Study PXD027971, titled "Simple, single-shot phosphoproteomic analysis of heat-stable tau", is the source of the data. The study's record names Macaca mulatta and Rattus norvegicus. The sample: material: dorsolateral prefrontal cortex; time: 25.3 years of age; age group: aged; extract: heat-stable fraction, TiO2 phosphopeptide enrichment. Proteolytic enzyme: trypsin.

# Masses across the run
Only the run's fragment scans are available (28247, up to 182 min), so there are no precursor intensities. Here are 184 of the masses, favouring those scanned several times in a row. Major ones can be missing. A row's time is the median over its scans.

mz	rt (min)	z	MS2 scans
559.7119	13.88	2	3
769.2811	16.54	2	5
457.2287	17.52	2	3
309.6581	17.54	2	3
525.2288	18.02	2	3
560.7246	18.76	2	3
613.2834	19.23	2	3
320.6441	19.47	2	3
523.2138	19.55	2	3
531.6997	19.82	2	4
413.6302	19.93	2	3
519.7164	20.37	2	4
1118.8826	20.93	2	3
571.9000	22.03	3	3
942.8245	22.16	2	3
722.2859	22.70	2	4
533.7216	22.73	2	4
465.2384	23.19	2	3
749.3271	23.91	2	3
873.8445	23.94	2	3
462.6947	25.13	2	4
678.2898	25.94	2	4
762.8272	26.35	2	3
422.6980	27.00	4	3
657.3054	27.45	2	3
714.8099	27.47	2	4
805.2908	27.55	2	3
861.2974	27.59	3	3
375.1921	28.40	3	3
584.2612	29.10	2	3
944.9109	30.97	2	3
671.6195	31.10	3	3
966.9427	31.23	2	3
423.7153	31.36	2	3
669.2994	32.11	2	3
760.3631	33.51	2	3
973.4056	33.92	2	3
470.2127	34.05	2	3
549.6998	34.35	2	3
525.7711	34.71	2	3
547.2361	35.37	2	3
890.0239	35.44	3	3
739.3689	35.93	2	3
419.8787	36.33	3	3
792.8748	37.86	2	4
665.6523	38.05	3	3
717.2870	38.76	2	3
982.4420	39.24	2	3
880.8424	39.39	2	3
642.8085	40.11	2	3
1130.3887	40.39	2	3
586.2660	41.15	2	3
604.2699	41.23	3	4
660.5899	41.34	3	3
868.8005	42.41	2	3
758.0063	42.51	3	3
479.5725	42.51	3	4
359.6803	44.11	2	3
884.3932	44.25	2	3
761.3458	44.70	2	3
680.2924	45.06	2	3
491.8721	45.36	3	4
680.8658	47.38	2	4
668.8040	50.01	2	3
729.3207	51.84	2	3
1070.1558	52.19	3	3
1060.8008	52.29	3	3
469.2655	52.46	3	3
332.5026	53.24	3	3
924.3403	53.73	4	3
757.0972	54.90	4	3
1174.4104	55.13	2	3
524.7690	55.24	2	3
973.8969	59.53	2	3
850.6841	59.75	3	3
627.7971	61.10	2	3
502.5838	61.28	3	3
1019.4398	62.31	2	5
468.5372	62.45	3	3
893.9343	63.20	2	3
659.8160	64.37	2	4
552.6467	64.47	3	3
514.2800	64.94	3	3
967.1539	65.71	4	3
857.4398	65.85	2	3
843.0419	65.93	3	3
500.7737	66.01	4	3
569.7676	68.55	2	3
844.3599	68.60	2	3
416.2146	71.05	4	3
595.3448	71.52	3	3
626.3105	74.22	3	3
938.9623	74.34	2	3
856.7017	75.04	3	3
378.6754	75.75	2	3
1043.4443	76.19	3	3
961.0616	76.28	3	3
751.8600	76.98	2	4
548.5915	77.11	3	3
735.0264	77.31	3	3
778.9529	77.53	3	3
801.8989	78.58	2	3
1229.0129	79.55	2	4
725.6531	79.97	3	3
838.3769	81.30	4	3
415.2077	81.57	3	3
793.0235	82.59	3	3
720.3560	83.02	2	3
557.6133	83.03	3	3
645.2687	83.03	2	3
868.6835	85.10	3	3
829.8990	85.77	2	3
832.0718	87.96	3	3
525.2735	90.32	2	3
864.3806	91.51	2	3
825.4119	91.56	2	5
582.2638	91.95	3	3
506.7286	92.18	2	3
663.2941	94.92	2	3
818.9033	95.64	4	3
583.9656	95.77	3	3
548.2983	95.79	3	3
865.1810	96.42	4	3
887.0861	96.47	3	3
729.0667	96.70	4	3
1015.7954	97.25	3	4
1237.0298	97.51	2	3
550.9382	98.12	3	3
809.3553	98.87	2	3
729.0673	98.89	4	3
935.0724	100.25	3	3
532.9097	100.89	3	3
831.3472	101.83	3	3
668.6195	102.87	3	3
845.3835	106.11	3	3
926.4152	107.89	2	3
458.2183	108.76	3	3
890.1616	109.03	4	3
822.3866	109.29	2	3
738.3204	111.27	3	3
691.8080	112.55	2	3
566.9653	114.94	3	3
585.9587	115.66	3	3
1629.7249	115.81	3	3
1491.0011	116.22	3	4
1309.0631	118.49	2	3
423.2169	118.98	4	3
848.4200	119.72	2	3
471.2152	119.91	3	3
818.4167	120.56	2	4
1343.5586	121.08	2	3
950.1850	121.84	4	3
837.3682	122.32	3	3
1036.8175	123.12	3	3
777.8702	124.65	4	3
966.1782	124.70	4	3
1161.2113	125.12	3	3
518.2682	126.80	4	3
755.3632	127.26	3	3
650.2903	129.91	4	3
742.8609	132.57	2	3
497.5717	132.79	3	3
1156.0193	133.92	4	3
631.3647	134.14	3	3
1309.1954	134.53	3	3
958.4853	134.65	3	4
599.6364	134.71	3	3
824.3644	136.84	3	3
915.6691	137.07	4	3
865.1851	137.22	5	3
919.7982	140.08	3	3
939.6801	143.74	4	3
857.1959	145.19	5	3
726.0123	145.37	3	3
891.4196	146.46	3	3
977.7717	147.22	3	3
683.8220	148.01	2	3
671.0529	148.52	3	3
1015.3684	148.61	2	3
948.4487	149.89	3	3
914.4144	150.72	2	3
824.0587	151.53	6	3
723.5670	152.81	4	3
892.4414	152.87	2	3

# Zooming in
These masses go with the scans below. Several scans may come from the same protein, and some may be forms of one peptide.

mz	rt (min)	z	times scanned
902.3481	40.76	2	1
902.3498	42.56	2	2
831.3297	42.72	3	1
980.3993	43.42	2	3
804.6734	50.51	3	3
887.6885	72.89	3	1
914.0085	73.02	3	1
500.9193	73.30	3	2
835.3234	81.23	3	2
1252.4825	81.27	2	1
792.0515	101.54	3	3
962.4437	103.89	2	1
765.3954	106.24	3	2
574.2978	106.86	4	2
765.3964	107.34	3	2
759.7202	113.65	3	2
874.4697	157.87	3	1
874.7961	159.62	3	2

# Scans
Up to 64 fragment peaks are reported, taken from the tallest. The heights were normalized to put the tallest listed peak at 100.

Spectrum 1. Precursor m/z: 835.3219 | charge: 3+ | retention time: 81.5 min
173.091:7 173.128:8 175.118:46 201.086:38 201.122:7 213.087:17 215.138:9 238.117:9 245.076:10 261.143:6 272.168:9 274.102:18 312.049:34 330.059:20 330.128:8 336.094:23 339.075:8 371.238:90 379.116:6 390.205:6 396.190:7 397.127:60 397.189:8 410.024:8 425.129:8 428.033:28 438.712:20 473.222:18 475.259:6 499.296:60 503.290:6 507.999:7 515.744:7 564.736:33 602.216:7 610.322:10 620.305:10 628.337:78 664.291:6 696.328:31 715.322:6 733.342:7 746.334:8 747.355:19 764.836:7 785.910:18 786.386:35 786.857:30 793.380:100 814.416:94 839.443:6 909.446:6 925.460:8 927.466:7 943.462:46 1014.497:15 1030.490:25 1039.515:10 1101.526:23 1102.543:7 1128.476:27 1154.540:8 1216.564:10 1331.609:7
What each peak is: 175.118 (y1), 274.102 (b3), 371.238 (y3), 499.296 (y4), 602.216 (b6-H3PO4), 610.322 (y5-H2O), 628.337 (y5), 664.291 (y11-H2O^2+), 814.416 (y6), 943.462 (y7), 1014.497 (y8), 1101.526 (y9), 1216.564 (y10)
Call: SADC[Carbamidomethyl]S[Phospho]VQTDDEDSAEWEQPVR, probability 0.70 or SADC[Carbamidomethyl]SVQT[Phospho]DDEDSAEWEQPVR, probability 0.20
These differ only in where the modification sits.
Source protein: Bassoon presynaptic cytomatrix protein (BSN, F7G7A7)

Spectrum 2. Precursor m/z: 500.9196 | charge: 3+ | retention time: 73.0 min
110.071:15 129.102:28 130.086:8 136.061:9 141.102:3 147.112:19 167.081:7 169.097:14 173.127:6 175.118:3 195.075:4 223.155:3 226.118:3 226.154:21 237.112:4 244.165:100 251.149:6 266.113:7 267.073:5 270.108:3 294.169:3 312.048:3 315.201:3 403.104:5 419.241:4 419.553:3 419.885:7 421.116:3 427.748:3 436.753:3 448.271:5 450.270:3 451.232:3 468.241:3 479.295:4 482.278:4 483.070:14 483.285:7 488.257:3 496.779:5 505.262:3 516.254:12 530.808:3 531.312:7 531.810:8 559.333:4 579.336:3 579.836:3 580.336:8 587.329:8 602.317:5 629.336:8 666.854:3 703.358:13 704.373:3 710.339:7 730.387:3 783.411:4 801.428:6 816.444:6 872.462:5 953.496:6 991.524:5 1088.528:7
What each peak is: 110.071 (imm(H)), 129.102 (y1-H2O), 130.086 (y1-NH3), 147.112 (y1), 169.097 (b2-H3PO4), 223.155 (internal IH-CO), 226.154 (y2-H2O), 244.165 (y2), 251.149 (internal IH), 267.073 (b2), 294.169 (b6-H3PO4^2+), 419.241 (internal PAIH), 436.753 (b9-H3PO4^2+), 450.270 (b5-H3PO4), 587.329 (b6-H3PO4), 602.317 (y6), 703.358 (y7), 816.444 (y8), 953.496 (y9)
Call: VS[Phospho]PAIHITAATDPK, probability 0.99
Source protein: Bassoon presynaptic cytomatrix protein (BSN, F7G7A7)

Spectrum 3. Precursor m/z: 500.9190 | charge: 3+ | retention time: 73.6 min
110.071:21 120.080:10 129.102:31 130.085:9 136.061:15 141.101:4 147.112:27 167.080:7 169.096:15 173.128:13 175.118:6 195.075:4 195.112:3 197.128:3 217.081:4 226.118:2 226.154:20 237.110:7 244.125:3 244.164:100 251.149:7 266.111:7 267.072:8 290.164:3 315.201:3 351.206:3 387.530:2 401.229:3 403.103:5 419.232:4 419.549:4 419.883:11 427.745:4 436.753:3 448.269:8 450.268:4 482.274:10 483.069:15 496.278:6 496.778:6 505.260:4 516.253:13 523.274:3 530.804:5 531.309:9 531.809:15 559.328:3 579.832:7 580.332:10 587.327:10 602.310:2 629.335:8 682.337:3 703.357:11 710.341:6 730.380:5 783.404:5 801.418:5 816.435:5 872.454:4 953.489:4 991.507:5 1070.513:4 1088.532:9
Same precursor as scan 2. Recurring here: that scan's b2, y1, y2, y6, y7, y8 and y9.
What each peak is: 110.071 (imm(H)), 129.102 (y1-H2O), 130.085 (y1-NH3), 147.112 (y1), 169.096 (b2-H3PO4), 226.118 (internal TAA-H2O), 226.154 (y2-H2O), 244.125 (internal TAA), 244.164 (y2), 267.072 (b2), 401.229 (b8-H3PO4^2+), 436.753 (b9-H3PO4^2+), 450.268 (b5-H3PO4), 587.327 (b6-H3PO4), 602.310 (y6), 703.357 (y7), 816.435 (y8), 953.489 (y9)
Call: VS[Phospho]PAIHITAATDPK, probability 0.99
Source protein: Bassoon presynaptic cytomatrix protein (BSN, F7G7A7)

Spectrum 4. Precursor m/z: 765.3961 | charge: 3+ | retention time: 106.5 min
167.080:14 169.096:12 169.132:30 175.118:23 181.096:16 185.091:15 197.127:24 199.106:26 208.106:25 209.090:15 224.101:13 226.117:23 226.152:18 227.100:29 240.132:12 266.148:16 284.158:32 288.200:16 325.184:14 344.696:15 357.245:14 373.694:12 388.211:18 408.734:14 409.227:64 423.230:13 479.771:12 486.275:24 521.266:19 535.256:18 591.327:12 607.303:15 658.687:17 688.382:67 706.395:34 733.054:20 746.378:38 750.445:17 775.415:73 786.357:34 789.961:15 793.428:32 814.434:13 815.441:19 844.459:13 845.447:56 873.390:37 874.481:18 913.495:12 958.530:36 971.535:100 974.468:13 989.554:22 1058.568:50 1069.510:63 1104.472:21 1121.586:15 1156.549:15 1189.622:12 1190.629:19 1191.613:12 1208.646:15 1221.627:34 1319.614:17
What each peak is: 167.080 (internal SP-H2O), 169.132 (internal PV-CO), 175.118 (y1), 185.091 (internal SP), 197.127 (internal PV), 208.106 (b2-H2O), 209.090 (b2-NH3), 226.117 (b2), 226.152 (internal PK), 266.148 (internal SPV-H2O), 284.158 (internal SPV), 325.184 (internal PQV), 344.696 (y6-H3PO4^2+), 373.694 (b7-NH3^2+), 388.211 (y7-H3PO4^2+), 409.227 (y3), 423.230 (b8-NH3^2+), 479.771 (b9-NH3^2+), 486.275 (y9-H3PO4^2+), 521.266 (b5-NH3), 535.256 (y9^2+), 591.327 (y5-H3PO4), 688.382 (y6-H3PO4), 746.378 (b7-NH3), 775.415 (y7-H3PO4), 786.357 (y6), 844.459 (b8-H2O), 845.447 (b8-NH3), 873.390 (y7), 874.481 (y8-H3PO4), 958.530 (b9-NH3), 971.535 (y9-H3PO4), 1058.568 (y10-H3PO4), 1069.510 (y9), 1121.586 (b10-NH3), 1156.549 (y10), 1221.627 (y11-H3PO4), 1319.614 (y11)
Call: QPPKSPQVLYSPVSPLS[Phospho]PHR, probability 0.99
Source protein: Bassoon presynaptic cytomatrix protein (BSN, F7G7A7)

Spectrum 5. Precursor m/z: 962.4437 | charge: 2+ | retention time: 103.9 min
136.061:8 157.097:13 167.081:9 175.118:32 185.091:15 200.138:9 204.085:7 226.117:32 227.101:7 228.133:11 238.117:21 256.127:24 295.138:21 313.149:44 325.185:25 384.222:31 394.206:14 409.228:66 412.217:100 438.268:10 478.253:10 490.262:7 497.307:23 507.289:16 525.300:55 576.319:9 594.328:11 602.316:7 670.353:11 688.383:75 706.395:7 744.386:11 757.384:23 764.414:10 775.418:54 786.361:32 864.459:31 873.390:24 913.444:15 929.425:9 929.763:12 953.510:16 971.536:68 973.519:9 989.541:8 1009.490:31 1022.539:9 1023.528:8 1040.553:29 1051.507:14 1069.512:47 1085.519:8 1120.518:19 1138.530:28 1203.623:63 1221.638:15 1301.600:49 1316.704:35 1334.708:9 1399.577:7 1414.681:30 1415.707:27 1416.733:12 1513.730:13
Compared with scan 4, the neutral mass is about 370.29 Da lighter. Recurring here: that scan's y1, y3, y6, y7 and y9.
What each peak is: 157.097 (a2), 167.081 (b2-H2O), 175.118 (y1), 185.091 (b2), 200.138 (internal QV-CO), 226.117 (internal PQ), 228.133 (internal QV), 295.138 (b3-H2O), 313.149 (b3), 325.185 (internal PQV), 384.222 (a4), 394.206 (b4-H2O), 409.228 (y3), 412.217 (b4), 438.268 (internal PQVL), 478.253 (y4-H3PO4), 497.307 (a5), 507.289 (b5-H2O), 525.300 (b5), 670.353 (b6-H2O), 688.383 (y6-H3PO4), 757.384 (b7-H3PO4), 775.418 (y7-H3PO4), 786.361 (y6), 873.390 (y7), 913.444 (prec-H3PO4^2+), 953.510 (b9-H3PO4), 971.536 (y9-H3PO4), 1051.507 (y9-H2O), 1069.512 (y9), 1301.600 (y11-H3PO4), 1399.577 (y11), 1414.681 (y12-H3PO4)
Call: SPQVLYS[Phospho]PVSPLS[Phospho]PHR, probability 0.99
Source protein: Bassoon presynaptic cytomatrix protein (BSN, F7G7A7)

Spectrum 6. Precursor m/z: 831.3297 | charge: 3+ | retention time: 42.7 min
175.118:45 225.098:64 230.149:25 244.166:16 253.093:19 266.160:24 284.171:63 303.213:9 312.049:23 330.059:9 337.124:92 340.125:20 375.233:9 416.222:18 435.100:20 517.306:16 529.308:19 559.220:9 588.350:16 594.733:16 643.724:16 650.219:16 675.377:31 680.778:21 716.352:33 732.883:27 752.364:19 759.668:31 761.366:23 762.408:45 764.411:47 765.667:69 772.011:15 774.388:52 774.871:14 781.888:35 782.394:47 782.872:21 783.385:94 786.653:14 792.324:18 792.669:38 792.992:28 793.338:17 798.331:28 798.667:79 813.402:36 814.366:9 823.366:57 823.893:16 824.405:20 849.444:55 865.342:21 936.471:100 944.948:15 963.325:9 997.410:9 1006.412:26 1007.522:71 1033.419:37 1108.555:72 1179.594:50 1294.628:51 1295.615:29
What each peak is: 175.118 (y1), 225.098 (b2), 340.125 (b3), 375.233 (y3), 416.222 (y9-H2O^2+), 517.306 (y5), 588.350 (y6), 643.724 (b12-H3PO4^2+), 675.377 (y7), 716.352 (y15^2+), 762.408 (y8), 798.667 (prec-H3PO4^3+), 823.893 (y17^2+), 849.444 (y9), 936.471 (y10), 963.325 (b9-H3PO4), 1007.522 (y11), 1108.555 (y12), 1179.594 (y13), 1294.628 (y14)
Call: HSDS[Phospho]GS[Phospho]DSKHDATASSSSAAATVR, probability 0.60 or HSDS[Phospho]GSDS[Phospho]KHDATASSSSAAATVR, probability 0.20 or HSDSGS[Phospho]DS[Phospho]KHDATASSSSAAATVR, probability 0.15
These differ only in where the modification sits.
Source protein: Bassoon presynaptic cytomatrix protein (BSN, F7G7A7)

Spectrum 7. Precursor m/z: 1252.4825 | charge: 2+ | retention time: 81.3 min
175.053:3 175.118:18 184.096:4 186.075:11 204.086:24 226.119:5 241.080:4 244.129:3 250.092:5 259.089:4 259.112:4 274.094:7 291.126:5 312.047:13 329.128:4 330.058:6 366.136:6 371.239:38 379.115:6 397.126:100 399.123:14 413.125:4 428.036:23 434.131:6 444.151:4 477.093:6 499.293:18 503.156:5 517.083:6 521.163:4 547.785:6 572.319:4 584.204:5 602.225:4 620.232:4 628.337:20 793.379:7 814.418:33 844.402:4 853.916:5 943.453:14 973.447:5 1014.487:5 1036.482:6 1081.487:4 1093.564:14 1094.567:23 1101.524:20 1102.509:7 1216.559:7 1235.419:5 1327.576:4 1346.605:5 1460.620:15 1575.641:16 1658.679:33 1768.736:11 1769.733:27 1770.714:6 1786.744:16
What each peak is: 175.118 (y1), 226.119 (internal QP), 371.239 (y3), 434.131 (b4), 499.293 (y4), 503.156 (b5-H2O), 521.163 (b5), 602.225 (b6-H2O), 620.232 (b6), 628.337 (y5), 814.418 (y6), 943.453 (y7), 1014.487 (y8), 1101.524 (y9), 1216.559 (y10), 1327.576 (y11-H2O), 1460.620 (y12), 1575.641 (y13), 1658.679 (y14-H3PO4), 1786.744 (y15-H3PO4)
Call: SADC[Carbamidomethyl]SVQT[Phospho]DDEDSAEWEQPVR, probability 0.99
Source protein: Bassoon presynaptic cytomatrix protein (BSN, F7G7A7)

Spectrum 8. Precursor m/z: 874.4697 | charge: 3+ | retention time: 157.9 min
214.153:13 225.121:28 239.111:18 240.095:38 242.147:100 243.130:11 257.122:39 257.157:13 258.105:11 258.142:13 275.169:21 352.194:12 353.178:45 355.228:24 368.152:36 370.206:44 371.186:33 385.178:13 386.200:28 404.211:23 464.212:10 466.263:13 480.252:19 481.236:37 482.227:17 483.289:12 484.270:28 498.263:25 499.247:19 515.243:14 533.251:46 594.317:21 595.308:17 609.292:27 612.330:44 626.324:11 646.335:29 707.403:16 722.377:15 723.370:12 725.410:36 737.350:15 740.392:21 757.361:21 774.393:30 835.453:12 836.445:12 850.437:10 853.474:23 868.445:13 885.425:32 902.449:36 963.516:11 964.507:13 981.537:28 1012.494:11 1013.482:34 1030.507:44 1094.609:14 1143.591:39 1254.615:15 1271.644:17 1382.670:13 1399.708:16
What each peak is: 214.153 (a2), 225.121 (b2-NH3), 240.095 (internal EQ-H2O), 242.147 (b2), 243.130 (internal LE), 257.122 (internal QQ), 257.157 (y2-H2O), 258.105 (internal EQ), 258.142 (y2-NH3), 275.169 (y2), 353.178 (internal QLE-H2O), 355.228 (b3), 370.206 (internal QIQ), 371.186 (internal QLE), 385.178 (internal QQQ), 386.200 (y3-H2O), 404.211 (y3), 466.263 (b4-H2O), 483.289 (internal IQQL), 484.270 (b4), 498.263 (internal QIQQ), 499.247 (internal QLEQ), 515.243 (y4-H2O), 533.251 (y4), 594.317 (b5-H2O), 595.308 (b5-NH3), 612.330 (b5), 646.335 (y5), 707.403 (b6-H2O), 725.410 (b6), 757.361 (y6-NH3), 774.393 (y6), 835.453 (b7-H2O), 836.445 (b7-NH3), 853.474 (b7), 885.425 (y7-NH3), 902.449 (y7), 963.516 (b8-H2O), 964.507 (b8-NH3), 981.537 (b8), 1012.494 (y8-H2O), 1013.482 (y8-NH3), 1030.507 (y8), 1094.609 (b9), 1143.591 (y9), 1254.615 (y10-NH3), 1271.644 (y10), 1382.670 (y11-NH3), 1399.708 (y11)
Call: LQLEQIQQLQQQLQQQLEEQK, probability 0.99
Source protein: Bassoon presynaptic cytomatrix protein (BSN, F7G7A7)

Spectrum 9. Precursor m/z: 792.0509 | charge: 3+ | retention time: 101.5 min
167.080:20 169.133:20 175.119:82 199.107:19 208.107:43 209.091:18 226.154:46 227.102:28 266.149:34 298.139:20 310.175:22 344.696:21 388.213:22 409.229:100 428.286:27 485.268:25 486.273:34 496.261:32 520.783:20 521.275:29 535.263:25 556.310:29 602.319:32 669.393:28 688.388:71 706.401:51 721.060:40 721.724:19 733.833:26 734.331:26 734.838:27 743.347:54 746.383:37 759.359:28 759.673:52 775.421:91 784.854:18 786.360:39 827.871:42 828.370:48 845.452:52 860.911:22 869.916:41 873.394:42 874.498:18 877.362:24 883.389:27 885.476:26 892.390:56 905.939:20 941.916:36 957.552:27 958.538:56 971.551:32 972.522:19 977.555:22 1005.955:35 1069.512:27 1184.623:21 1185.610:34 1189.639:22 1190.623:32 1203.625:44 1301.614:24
Compared with scan 4, this peptide measures about 79.96 Da heavier. The peaks in common include scan 4's y1, y3, y6, y7, y9 and y9^2+.
What each peak is: 175.119 (y1), 208.107 (b2-H2O), 209.091 (b2-NH3), 226.154 (internal PK), 344.696 (y6-H3PO4^2+), 388.213 (y7-H3PO4^2+), 409.229 (y3), 486.273 (y9-H3PO4^2+), 521.275 (b5-NH3), 535.263 (y9^2+), 688.388 (y6-H3PO4), 746.383 (b7-NH3), 775.421 (y7-H3PO4), 786.360 (y6), 845.452 (b8-NH3), 873.394 (y7), 874.498 (y8-H3PO4), 957.552 (b9-H2O), 958.538 (b9-NH3), 971.551 (y9-H3PO4), 1069.512 (y9), 1301.614 (y11-H3PO4)
Call: QPPKSPQVLYS[Phospho]PVSPLS[Phospho]PHR, probability 0.75 or QPPKSPQVLYS[Phospho]PVS[Phospho]PLSPHR, probability 0.10
These differ only in where the modification sits.
Source protein: Bassoon presynaptic cytomatrix protein (BSN, F7G7A7)

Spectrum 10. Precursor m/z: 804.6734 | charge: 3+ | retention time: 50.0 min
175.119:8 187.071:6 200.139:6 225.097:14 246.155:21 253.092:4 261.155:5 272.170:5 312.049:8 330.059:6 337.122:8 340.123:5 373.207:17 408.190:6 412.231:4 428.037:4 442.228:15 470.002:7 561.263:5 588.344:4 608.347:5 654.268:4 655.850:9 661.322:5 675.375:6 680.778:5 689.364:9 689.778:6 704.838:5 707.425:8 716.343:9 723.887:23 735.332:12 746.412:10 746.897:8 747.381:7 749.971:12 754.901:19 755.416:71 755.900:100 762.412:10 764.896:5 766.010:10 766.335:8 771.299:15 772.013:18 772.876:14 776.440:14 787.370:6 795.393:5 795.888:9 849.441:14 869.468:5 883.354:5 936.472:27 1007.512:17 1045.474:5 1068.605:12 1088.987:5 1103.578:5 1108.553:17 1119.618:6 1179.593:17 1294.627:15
What each peak is: 175.119 (y1), 225.097 (b2), 340.123 (b3), 588.344 (y6), 654.268 (b13-H3PO4^2+), 675.375 (y7), 689.778 (b14-H3PO4^2+), 716.343 (y15^2+), 762.412 (y8), 772.013 (prec-H3PO4^3+), 849.441 (y9), 883.354 (b9-H3PO4), 936.472 (y10), 1007.512 (y11), 1045.474 (y22-H3PO4^2+), 1088.987 (y23-H3PO4^2+), 1108.553 (y12), 1179.593 (y13), 1294.627 (y14)
Call: HSDS[Phospho]GSDSKHDATASSSSAAATVR, probability 0.35 or HSDSGS[Phospho]DSKHDATASSSSAAATVR, probability 0.30 or HSDSGSDS[Phospho]KHDATASSSSAAATVR, probability 0.30
These differ only in where the modification sits.
Source protein: Bassoon presynaptic cytomatrix protein (BSN, F7G7A7)

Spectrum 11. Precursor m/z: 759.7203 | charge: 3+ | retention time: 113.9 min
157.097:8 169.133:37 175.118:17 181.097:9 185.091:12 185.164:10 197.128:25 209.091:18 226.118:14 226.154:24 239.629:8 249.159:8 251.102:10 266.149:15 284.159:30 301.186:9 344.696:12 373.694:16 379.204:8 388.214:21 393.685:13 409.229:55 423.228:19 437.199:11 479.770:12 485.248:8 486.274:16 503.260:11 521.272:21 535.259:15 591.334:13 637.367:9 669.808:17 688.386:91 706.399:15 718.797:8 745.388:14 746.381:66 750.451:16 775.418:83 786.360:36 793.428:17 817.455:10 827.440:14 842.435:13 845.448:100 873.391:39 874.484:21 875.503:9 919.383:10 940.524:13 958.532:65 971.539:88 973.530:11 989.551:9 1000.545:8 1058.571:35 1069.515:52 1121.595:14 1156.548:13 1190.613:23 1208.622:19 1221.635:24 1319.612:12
Compared with scan 4, the neutral mass is about 17.03 Da lighter. The peaks in common include that scan's y1, y3, y6, y7, y9, y9^2+, y10 and y11. Moved by the same mass: scan 4's b2 to 209.091.
What each peak is: 157.097 (internal SP-CO), 169.133 (internal PV-CO), 175.118 (y1), 181.097 (a2), 185.091 (internal SP), 197.128 (internal PV), 209.091 (b2), 226.118 (internal PQ), 226.154 (internal PK), 239.629 (y4-H3PO4^2+), 251.102 (internal YS), 266.149 (internal SPV-H2O), 284.159 (internal SPV), 344.696 (y6-H3PO4^2+), 373.694 (b7^2+), 388.214 (y7-H3PO4^2+), 393.685 (y6^2+), 409.229 (y3), 423.228 (b8^2+), 437.199 (y7^2+), 479.770 (b9^2+), 486.274 (y9-H3PO4^2+), 503.260 (b5-H2O), 521.272 (b5), 535.259 (y9^2+), 591.334 (y5-H3PO4), 637.367 (internal PKSPQV), 688.386 (y6-H3PO4), 746.381 (b7), 775.418 (y7-H3PO4), 786.360 (y6), 817.455 (a8), 827.440 (b8-H2O), 845.448 (b8), 873.391 (y7), 874.484 (y8-H3PO4), 940.524 (b9-H2O), 958.532 (b9), 971.539 (y9-H3PO4), 1058.571 (y10-H3PO4), 1069.515 (y9), 1121.595 (b10), 1156.548 (y10), 1190.613 (b11-H2O), 1208.622 (b11), 1221.635 (y11-H3PO4), 1319.612 (y11)
Call: [Gln->pyro-Glu]-QPPKSPQVLYSPVSPLS[Phospho]PHR, probability 0.99
Source protein: Bassoon presynaptic cytomatrix protein (BSN, F7G7A7)

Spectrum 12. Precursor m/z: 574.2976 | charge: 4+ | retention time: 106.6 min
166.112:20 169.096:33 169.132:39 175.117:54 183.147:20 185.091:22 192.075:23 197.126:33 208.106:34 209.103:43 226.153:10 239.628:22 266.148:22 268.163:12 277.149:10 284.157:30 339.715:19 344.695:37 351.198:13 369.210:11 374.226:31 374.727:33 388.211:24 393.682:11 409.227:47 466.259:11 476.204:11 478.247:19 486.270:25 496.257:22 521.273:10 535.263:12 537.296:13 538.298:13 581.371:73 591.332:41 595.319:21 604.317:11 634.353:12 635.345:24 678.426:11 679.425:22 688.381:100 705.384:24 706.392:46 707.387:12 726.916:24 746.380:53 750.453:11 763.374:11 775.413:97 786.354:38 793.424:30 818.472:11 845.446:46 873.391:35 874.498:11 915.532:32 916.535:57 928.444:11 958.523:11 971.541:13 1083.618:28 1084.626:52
Same neutral mass as scan 4, in a different charge state and at about the same time. The peaks in common include scan 4's y1, y3, y6, y7 and y9^2+.
What each peak is: 169.132 (internal PV-CO), 175.117 (y1), 185.091 (internal SP), 197.126 (internal PV), 208.106 (b2-H2O), 226.153 (internal PK), 239.628 (y4-H3PO4^2+), 266.148 (internal SPV-H2O), 284.157 (internal SPV), 344.695 (y6-H3PO4^2+), 388.211 (y7-H3PO4^2+), 393.682 (y6^2+), 409.227 (y3), 478.247 (y4-H3PO4), 486.270 (y9-H3PO4^2+), 521.273 (b5-NH3), 535.263 (y9^2+), 538.298 (b5), 591.332 (y5-H3PO4), 604.317 (b11-H2O^2+), 635.345 (b6), 688.381 (y6-H3PO4), 746.380 (b7-NH3), 775.413 (y7-H3PO4), 786.354 (y6), 845.446 (b8-NH3), 873.391 (y7), 874.498 (y8-H3PO4), 958.523 (b9-NH3), 971.541 (y9-H3PO4)
Call: QPPKSPQVLYSPVSPLS[Phospho]PHR, probability 0.99
Source protein: Bassoon presynaptic cytomatrix protein (BSN, F7G7A7)

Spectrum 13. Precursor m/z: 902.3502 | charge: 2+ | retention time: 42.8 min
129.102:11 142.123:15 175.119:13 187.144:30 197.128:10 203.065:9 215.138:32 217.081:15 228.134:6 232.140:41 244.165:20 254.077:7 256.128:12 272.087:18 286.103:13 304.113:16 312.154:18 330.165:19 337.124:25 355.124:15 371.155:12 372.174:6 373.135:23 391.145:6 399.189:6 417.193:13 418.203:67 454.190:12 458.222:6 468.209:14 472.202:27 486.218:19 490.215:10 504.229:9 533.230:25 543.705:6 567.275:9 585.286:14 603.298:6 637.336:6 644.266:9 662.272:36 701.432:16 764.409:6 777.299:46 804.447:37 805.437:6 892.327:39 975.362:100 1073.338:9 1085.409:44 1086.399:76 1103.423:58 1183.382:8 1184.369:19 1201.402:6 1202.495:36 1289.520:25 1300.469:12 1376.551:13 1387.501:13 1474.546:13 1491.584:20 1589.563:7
What each peak is: 175.119 (y1), 187.144 (a2), 197.128 (b2-H2O), 203.065 (internal DS), 215.138 (b2), 217.081 (internal TD), 228.134 (internal VQ), 232.140 (y2), 286.103 (internal TDS-H2O), 304.113 (internal TDS), 312.154 (b3-H2O), 330.165 (b3), 391.145 (internal TDSS), 399.189 (b4-H2O), 417.193 (b4), 418.203 (y4), 486.218 (b5-H2O), 504.229 (b5), 533.230 (y5), 585.286 (b6-H2O), 603.298 (b6), 644.266 (y6-H2O), 662.272 (y6), 777.299 (y7), 892.327 (y8), 975.362 (y9-H3PO4), 1073.338 (y9), 1103.423 (y10-H3PO4), 1183.382 (y10-H2O), 1184.369 (y10-NH3), 1201.402 (y10), 1202.495 (y11-H3PO4), 1289.520 (y12-H3PO4), 1300.469 (y11), 1376.551 (y13-H3PO4), 1387.501 (y12), 1491.584 (y14-H3PO4), 1589.563 (y14)
Call: ITDSSVQT[Phospho]DDEDGEGR, probability 0.99
Source protein: Bassoon presynaptic cytomatrix protein (BSN, F7G7A7)

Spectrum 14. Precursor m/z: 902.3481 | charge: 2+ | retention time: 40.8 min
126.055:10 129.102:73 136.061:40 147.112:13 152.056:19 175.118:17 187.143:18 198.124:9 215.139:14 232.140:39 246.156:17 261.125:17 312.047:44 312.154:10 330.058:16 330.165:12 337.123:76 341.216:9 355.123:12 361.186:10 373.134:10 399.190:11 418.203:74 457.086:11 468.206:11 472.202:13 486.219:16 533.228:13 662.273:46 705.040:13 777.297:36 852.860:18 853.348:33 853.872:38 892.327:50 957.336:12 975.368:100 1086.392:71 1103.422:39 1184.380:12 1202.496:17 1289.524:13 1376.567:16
Same precursor as scan 13, but 2 min earlier. Shared peaks include that scan's b3, y1, y2, y4, y5, y6, y7 and y8.
What each peak is: 175.118 (y1), 187.143 (a2), 215.139 (b2), 232.140 (y2), 312.154 (b3-H2O), 330.165 (b3), 361.186 (y3), 399.190 (b4-H2O), 418.203 (y4), 486.219 (b5-H2O), 533.228 (y5), 662.273 (y6), 777.297 (y7), 892.327 (y8), 975.368 (y9-H3PO4), 1103.422 (y10-H3PO4), 1184.380 (y10-NH3), 1202.496 (y11-H3PO4), 1289.524 (y12-H3PO4)
Call: ITDSSVQT[Phospho]DDEDGEGR, probability 0.99
Source protein: Bassoon presynaptic cytomatrix protein (BSN, F7G7A7)

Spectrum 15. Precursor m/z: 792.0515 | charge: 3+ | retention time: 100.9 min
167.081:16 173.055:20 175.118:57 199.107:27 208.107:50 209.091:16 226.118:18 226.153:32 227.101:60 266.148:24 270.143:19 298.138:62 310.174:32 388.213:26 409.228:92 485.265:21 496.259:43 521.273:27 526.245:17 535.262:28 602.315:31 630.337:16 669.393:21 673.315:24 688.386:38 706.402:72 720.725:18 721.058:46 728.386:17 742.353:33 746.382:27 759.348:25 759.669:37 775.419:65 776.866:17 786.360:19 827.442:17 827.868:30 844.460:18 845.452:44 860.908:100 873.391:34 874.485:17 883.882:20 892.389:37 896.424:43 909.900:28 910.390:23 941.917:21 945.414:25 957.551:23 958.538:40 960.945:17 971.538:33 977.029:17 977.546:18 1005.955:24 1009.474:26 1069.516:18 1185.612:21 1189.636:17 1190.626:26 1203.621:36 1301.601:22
Compared with scan 4, this peptide measures about 79.97 Da heavier. Shared peaks include scan 4's b2, y1, y3, y7, y9 and y9^2+.
What each peak is: 175.118 (y1), 208.107 (b2-H2O), 209.091 (b2-NH3), 226.118 (b2), 226.153 (internal PK), 388.213 (y7-H3PO4^2+), 409.228 (y3), 496.259 (y4), 521.273 (b5-NH3), 535.262 (y9^2+), 688.386 (y6-H2O), 706.402 (y6), 746.382 (b7-NH3), 775.419 (y7-H3PO4), 844.460 (b8-H2O), 845.452 (b8-NH3), 873.391 (y7), 874.485 (y8-H3PO4), 957.551 (b9-H2O), 958.538 (b9-NH3), 971.538 (y9-H3PO4), 1069.516 (y9), 1301.601 (y11-H3PO4)
Call: QPPKSPQVLYS[Phospho]PVS[Phospho]PLSPHR, probability 0.70 or QPPKSPQVLYS[Phospho]PVSPLS[Phospho]PHR, probability 0.15
These differ only in where the modification sits.
Source protein: Bassoon presynaptic cytomatrix protein (BSN, F7G7A7)

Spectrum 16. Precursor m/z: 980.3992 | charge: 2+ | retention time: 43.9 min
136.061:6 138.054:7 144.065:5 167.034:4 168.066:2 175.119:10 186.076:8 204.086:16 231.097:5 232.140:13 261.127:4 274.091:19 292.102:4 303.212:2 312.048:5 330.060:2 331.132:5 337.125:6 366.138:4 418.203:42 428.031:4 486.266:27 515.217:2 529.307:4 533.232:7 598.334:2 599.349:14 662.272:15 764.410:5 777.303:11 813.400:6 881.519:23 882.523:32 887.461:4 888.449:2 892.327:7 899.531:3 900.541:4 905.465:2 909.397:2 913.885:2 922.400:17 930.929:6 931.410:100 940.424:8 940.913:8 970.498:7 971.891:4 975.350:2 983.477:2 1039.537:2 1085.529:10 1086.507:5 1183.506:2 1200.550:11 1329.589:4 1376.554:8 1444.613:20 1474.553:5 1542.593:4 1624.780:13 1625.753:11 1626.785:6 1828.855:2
Relative to scan 13, the neutral mass is about 156.10 Da heavier. The peaks in common include that scan's y1, y2, y4, y5, y6, y7 and y8. Moved by the same mass: scan 13's b3 to 486.266 (b4 here).
What each peak is: 175.119 (y1), 232.140 (y2), 418.203 (y4), 486.266 (b4), 515.217 (y5-H2O), 533.232 (y5), 662.272 (y6), 777.303 (y7), 887.461 (b8), 892.327 (y8), 931.410 (prec-H3PO4^2+), 970.498 (b9-H3PO4), 971.891 (prec-NH3^2+), 975.350 (y9-H3PO4), 1085.529 (b10-H3PO4), 1183.506 (b10), 1200.550 (b11-H3PO4), 1329.589 (b12-H3PO4), 1376.554 (y13-H3PO4), 1444.613 (b13-H3PO4), 1474.553 (y13), 1542.593 (b13)
Call: RITDSSVQT[Phospho]DDEDGEGR, probability 0.95
Source protein: Bassoon presynaptic cytomatrix protein (BSN, F7G7A7)

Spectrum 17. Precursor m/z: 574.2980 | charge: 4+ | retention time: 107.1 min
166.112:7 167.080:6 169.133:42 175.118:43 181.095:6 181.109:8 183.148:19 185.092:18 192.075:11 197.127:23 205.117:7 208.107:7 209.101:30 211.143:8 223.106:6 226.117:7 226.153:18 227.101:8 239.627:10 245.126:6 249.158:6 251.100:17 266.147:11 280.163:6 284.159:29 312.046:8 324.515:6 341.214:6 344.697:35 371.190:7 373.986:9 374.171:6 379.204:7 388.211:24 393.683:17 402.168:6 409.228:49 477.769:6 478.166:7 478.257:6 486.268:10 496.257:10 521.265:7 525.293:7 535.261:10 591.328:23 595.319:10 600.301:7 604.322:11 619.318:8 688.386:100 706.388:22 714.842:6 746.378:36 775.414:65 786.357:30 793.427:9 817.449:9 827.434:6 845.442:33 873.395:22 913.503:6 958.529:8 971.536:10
The same precursor as scan 12. Shared peaks include scan 12's y1, y3, y6, y6^2+, y7 and y9^2+.
What each peak is: 167.080 (internal SP-H2O), 169.133 (internal PV-CO), 175.118 (y1), 183.148 (internal PL-CO), 185.092 (internal SP), 197.127 (internal PV), 205.117 (y3^2+), 208.107 (b2-H2O), 211.143 (internal PL), 223.106 (internal YS-CO), 226.117 (b2), 226.153 (internal PK), 239.627 (y4-H3PO4^2+), 251.100 (internal YS), 266.147 (internal SPV-H2O), 284.159 (internal SPV), 341.214 (internal QVL), 344.697 (y6-H3PO4^2+), 371.190 (internal SPVS), 388.211 (y7-H3PO4^2+), 393.683 (y6^2+), 409.228 (y3), 486.268 (y9-H3PO4^2+), 521.265 (b5-NH3), 535.261 (y9^2+), 591.328 (y5-H3PO4), 604.322 (b11-H2O^2+), 688.386 (y6-H3PO4), 746.378 (b7-NH3), 775.414 (y7-H3PO4), 786.357 (y6), 845.442 (b8-NH3), 873.395 (y7), 958.529 (b9-NH3), 971.536 (y9-H3PO4)
Call: QPPKSPQVLYSPVSPLS[Phospho]PHR, probability 0.90
Source protein: Bassoon presynaptic cytomatrix protein (BSN, F7G7A7)

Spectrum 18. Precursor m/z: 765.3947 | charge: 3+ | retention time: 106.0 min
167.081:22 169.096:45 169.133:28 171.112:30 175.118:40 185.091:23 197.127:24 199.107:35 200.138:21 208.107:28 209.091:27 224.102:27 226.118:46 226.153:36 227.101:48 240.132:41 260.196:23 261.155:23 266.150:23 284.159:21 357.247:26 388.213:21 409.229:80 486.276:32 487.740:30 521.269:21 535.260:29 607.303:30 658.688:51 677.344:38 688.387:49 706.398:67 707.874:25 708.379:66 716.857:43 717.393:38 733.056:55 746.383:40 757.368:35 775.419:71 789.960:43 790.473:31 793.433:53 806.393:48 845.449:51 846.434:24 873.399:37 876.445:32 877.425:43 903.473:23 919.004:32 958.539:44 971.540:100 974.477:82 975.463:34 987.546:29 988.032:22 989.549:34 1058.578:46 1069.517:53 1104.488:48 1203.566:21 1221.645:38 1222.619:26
The same neutral mass as scan 17, at another charge. Shared peaks include scan 17's b2, y1, y3, y7 and y9^2+.
What each peak is: 175.118 (y1), 208.107 (b2-H2O), 209.091 (b2-NH3), 226.118 (b2), 266.150 (internal SPV-H2O), 284.159 (internal SPV), 388.213 (y7-H3PO4^2+), 409.229 (y3), 486.276 (y9-H3PO4^2+), 521.269 (b5-NH3), 535.260 (y9^2+), 688.387 (y6-H3PO4), 716.857 (y12^2+), 717.393 (y13-H3PO4^2+), 746.383 (b7-NH3), 757.368 (y13-H2O^2+), 775.419 (y7-H3PO4), 845.449 (b8-NH3), 873.399 (y7), 958.539 (b9-NH3), 971.540 (y9-H3PO4), 1058.578 (y10-H3PO4), 1069.517 (y9), 1221.645 (y11-H3PO4)
Call: QPPKSPQVLYSPVSPLS[Phospho]PHR, probability 0.70 or QPPKSPQVLYSPVS[Phospho]PLSPHR, probability 0.30
These differ only in where the modification sits.
Source protein: Bassoon presynaptic cytomatrix protein (BSN, F7G7A7)

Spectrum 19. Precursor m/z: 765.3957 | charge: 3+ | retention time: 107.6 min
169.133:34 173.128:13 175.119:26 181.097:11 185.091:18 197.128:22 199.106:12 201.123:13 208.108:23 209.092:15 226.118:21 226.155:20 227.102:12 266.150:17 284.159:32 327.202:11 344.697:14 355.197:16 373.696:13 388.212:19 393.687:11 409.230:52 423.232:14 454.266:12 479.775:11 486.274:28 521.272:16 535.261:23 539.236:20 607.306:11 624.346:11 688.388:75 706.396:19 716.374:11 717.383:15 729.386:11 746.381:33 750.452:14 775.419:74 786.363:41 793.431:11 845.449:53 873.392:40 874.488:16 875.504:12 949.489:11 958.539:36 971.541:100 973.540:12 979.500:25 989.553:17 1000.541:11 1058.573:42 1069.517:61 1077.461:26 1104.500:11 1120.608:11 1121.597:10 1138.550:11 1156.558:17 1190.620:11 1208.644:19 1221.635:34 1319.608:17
The same precursor as scan 4. Shared peaks include scan 4's y1, y3, y6, y7, y9, y9^2+, y10 and y11.
What each peak is: 169.133 (internal PV-CO), 175.119 (y1), 185.091 (internal SP), 197.128 (internal PV), 208.108 (b2-H2O), 209.092 (b2-NH3), 226.118 (b2), 226.155 (internal PK), 266.150 (internal SPV-H2O), 284.159 (internal SPV), 344.697 (y6-H3PO4^2+), 373.696 (b7-NH3^2+), 388.212 (y7-H3PO4^2+), 393.687 (y6^2+), 409.230 (y3), 423.232 (b8-NH3^2+), 479.775 (b9-NH3^2+), 486.274 (y9-H3PO4^2+), 521.272 (b5-NH3), 535.261 (y9^2+), 688.388 (y6-H3PO4), 746.381 (b7-NH3), 775.419 (y7-H3PO4), 786.363 (y6), 845.449 (b8-NH3), 873.392 (y7), 874.488 (y8-H3PO4), 958.539 (b9-NH3), 971.541 (y9-H3PO4), 1058.573 (y10-H3PO4), 1069.517 (y9), 1120.608 (b10-H2O), 1121.597 (b10-NH3), 1138.550 (y10-H2O), 1156.558 (y10), 1208.644 (b11-NH3), 1221.635 (y11-H3PO4), 1319.608 (y11)
Call: QPPKSPQVLYSPVSPLS[Phospho]PHR, probability 0.90
Source protein: Bassoon presynaptic cytomatrix protein (BSN, F7G7A7)

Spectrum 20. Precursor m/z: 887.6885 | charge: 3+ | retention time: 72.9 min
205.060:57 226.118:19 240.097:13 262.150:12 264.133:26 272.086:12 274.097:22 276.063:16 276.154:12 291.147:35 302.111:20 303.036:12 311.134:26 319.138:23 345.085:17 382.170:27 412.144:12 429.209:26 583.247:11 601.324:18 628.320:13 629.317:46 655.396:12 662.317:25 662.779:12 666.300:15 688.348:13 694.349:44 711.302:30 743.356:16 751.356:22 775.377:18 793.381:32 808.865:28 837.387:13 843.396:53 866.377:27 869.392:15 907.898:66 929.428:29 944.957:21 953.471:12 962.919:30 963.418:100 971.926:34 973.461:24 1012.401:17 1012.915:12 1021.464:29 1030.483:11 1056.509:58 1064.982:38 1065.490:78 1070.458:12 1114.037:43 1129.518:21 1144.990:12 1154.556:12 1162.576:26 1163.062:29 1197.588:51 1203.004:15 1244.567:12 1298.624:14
What each peak is: 629.317 (y10^2+), 655.396 (y5), 751.356 (y12^2+), 808.865 (y13^2+), 866.377 (y14^2+), 907.898 (y15-H3PO4^2+), 971.926 (y16-H3PO4^2+), 1012.401 (y16-NH3^2+), 1021.464 (y17-H3PO4^2+), 1064.982 (y18-H3PO4^2+), 1065.490 (y18-H3PO4^2+ isotope), 1144.990 (y19-H3PO4^2+)
Call: SADC[Carbamidomethyl]SVQT[Phospho]DDEDSAEWEQPVRR at M+1, probability 0.90
Source protein: Bassoon presynaptic cytomatrix protein (BSN, F7G7A7)

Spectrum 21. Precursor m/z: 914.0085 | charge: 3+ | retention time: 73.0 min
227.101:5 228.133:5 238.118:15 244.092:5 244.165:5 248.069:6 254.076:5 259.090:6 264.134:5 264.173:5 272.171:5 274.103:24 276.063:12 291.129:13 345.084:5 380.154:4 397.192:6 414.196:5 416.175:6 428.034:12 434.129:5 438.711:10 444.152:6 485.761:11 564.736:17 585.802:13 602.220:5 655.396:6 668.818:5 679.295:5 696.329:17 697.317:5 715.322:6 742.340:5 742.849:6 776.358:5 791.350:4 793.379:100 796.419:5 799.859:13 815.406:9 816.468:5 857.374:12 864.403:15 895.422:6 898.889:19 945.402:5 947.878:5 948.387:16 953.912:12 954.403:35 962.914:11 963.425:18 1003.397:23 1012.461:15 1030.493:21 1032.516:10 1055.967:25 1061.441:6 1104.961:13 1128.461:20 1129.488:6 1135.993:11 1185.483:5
What each peak is: 264.173 (y4^2+), 274.103 (b3), 434.129 (b4), 485.761 (y7^2+), 585.802 (y9^2+), 602.220 (b6-H2O), 655.396 (y5), 742.340 (y12-H3PO4^2+), 799.859 (y13-H3PO4^2+), 857.374 (y14-H3PO4^2+), 947.878 (y15-H3PO4^2+), 1061.441 (y17-H3PO4^2+), 1104.961 (y18-H3PO4^2+)
Call: SADC[Carbamidomethyl]SVQT[Phospho]DDEDS[Phospho]AEWEQPVRR, probability 0.98
Source protein: Bassoon presynaptic cytomatrix protein (BSN, F7G7A7)

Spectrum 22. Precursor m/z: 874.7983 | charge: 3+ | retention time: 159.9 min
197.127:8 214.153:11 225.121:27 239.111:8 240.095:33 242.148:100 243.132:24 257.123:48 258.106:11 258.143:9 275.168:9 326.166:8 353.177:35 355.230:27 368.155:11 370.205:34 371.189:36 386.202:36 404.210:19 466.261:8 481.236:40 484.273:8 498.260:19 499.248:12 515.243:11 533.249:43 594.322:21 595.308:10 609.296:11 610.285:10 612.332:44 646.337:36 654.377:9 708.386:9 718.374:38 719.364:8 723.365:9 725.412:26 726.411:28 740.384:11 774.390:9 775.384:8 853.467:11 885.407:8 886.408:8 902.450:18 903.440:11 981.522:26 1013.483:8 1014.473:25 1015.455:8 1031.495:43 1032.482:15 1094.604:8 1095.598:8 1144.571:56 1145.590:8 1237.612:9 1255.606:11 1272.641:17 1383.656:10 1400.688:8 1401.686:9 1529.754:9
What each peak is: 214.153 (a2), 225.121 (b2-NH3), 240.095 (internal EQ-H2O), 242.148 (b2), 243.132 (internal LE), 257.123 (internal QQ), 258.106 (internal EQ), 258.143 (y2-NH3), 275.168 (y2), 353.177 (internal QLE-H2O), 355.230 (b3), 370.205 (internal QIQ), 371.189 (internal QLE), 386.202 (y3-H2O), 404.210 (y3), 466.261 (b4-H2O), 484.273 (b4), 498.260 (internal QIQQ), 499.248 (internal QLEQ), 515.243 (y4-H2O), 533.249 (y4), 594.322 (b5-H2O), 595.308 (b5-NH3), 612.332 (b5), 646.337 (y5), 708.386 (b6-NH3), 725.412 (b6), 774.390 (y6), 853.467 (b7), 902.450 (y7), 981.522 (b8), 1013.483 (y8-H2O), 1014.473 (y8-NH3), 1031.495 (y8), 1094.604 (b9), 1095.598 (b9 isotope), 1144.571 (y9), 1255.606 (y10-NH3), 1272.641 (y10), 1383.656 (y11-NH3), 1400.688 (y11), 1401.686 (y11 isotope)
Call: LQLEQIQQLQQQLQ[Deamidated]QQLEEQK, probability 0.45 or LQLEQIQQLQQQLQQ[Deamidated]QLEEQK, probability 0.30 or LQLEQIQQLQQQLQQQ[Deamidated]LEEQK, probability 0.20
These differ only in where the modification sits.
Source protein: Bassoon presynaptic cytomatrix protein (BSN, F7G7A7)

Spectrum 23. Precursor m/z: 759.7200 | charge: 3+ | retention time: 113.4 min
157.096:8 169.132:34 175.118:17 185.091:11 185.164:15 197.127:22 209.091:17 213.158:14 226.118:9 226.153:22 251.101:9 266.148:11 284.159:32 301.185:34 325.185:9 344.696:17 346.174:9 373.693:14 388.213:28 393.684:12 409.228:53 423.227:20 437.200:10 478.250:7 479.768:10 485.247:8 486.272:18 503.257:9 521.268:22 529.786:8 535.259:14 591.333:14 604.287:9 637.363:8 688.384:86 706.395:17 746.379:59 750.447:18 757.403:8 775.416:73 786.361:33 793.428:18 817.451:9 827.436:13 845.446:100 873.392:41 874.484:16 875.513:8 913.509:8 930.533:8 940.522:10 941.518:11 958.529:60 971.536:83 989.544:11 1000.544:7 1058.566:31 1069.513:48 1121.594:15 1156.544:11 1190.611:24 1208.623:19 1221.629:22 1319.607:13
Same precursor as scan 11. The peaks in common include scan 11's y6, y6^2+, y7, y7^2+, y9, y9^2+, y10 and y11.
What each peak is: 157.096 (internal SP-CO), 169.132 (internal PV-CO), 175.118 (y1), 185.091 (internal SP), 185.164 (internal VL-CO), 197.127 (internal PV), 209.091 (b2), 213.158 (internal VL), 226.118 (internal PQ), 226.153 (internal PK), 251.101 (internal YS), 266.148 (internal SPV-H2O), 284.159 (internal SPV), 325.185 (internal PQV), 344.696 (y6-H3PO4^2+), 373.693 (b7^2+), 388.213 (y7-H3PO4^2+), 393.684 (y6^2+), 409.228 (y3), 423.227 (b8^2+), 437.200 (y7^2+), 478.250 (y4-H3PO4), 479.768 (b9^2+), 486.272 (y9-H3PO4^2+), 503.257 (b5-H2O), 521.268 (b5), 529.786 (y10-H3PO4^2+), 535.259 (y9^2+), 591.333 (y5-H3PO4), 637.363 (internal PKSPQV), 688.384 (y6-H3PO4), 746.379 (b7), 775.416 (y7-H3PO4), 786.361 (y6), 817.451 (a8), 827.436 (b8-H2O), 845.446 (b8), 873.392 (y7), 874.484 (y8-H3PO4), 930.533 (a9), 940.522 (b9-H2O), 941.518 (b9-H2O isotope), 958.529 (b9), 971.536 (y9-H3PO4), 1058.566 (y10-H3PO4), 1069.513 (y9), 1121.594 (b10), 1156.544 (y10), 1190.611 (b11-H2O), 1208.623 (b11), 1221.629 (y11-H3PO4), 1319.607 (y11)
Call: [Gln->pyro-Glu]-QPPKSPQVLYSPVSPLS[Phospho]PHR, probability 0.99
Source protein: Bassoon presynaptic cytomatrix protein (BSN, F7G7A7)

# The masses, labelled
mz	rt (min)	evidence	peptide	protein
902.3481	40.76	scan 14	ITDSSVQT[Phospho]DDEDGEGR	BSN
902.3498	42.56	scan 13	ITDSSVQT[Phospho]DDEDGEGR	BSN
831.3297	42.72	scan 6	HSDS[Phospho]GS[Phospho]DSKHDATASSSSAAATVR (site uncertain)	BSN
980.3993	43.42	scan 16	RITDSSVQT[Phospho]DDEDGEGR	BSN
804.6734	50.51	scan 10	HSDS[Phospho]GSDSKHDATASSSSAAATVR (site uncertain)	BSN
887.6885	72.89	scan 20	SADC[Carbamidomethyl]SVQT[Phospho]DDEDSAEWEQPVRR at M+1	BSN
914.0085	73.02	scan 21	SADC[Carbamidomethyl]SVQT[Phospho]DDEDS[Phospho]AEWEQPVRR	BSN
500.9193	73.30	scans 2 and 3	VS[Phospho]PAIHITAATDPK	BSN
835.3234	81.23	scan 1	SADC[Carbamidomethyl]S[Phospho]VQTDDEDSAEWEQPVR (site uncertain)	BSN
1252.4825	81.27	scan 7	SADC[Carbamidomethyl]SVQT[Phospho]DDEDSAEWEQPVR	BSN
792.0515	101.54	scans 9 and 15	QPPKSPQVLYS[Phospho]PVSPLS[Phospho]PHR (site uncertain)	BSN
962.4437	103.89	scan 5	SPQVLYS[Phospho]PVSPLS[Phospho]PHR	BSN
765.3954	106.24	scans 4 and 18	QPPKSPQVLYSPVSPLS[Phospho]PHR	BSN
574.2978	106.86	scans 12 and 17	QPPKSPQVLYSPVSPLS[Phospho]PHR	BSN
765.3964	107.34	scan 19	QPPKSPQVLYSPVSPLS[Phospho]PHR	BSN
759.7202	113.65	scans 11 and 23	[Gln->pyro-Glu]-QPPKSPQVLYSPVSPLS[Phospho]PHR	BSN
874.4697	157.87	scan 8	LQLEQIQQLQQQLQQQLEEQK	BSN
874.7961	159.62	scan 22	LQLEQIQQLQQQLQ[Deamidated]QQLEEQK (site uncertain)	BSN

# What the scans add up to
- Scans 1, 2, 3, 4, 5, 6, 7, 8, 9, 10, 11, 12, 13, 14, 15, 16, 17, 18, 19, 20, 21, 22 and 23: 9 peptides of Bassoon presynaptic cytomatrix protein (BSN, F7G7A7). These scans cover residues 2232-2252, 2361-2377, 2389-2410, 2418-2441, 2466-2479 and 2568-2587 of its 3722 residues.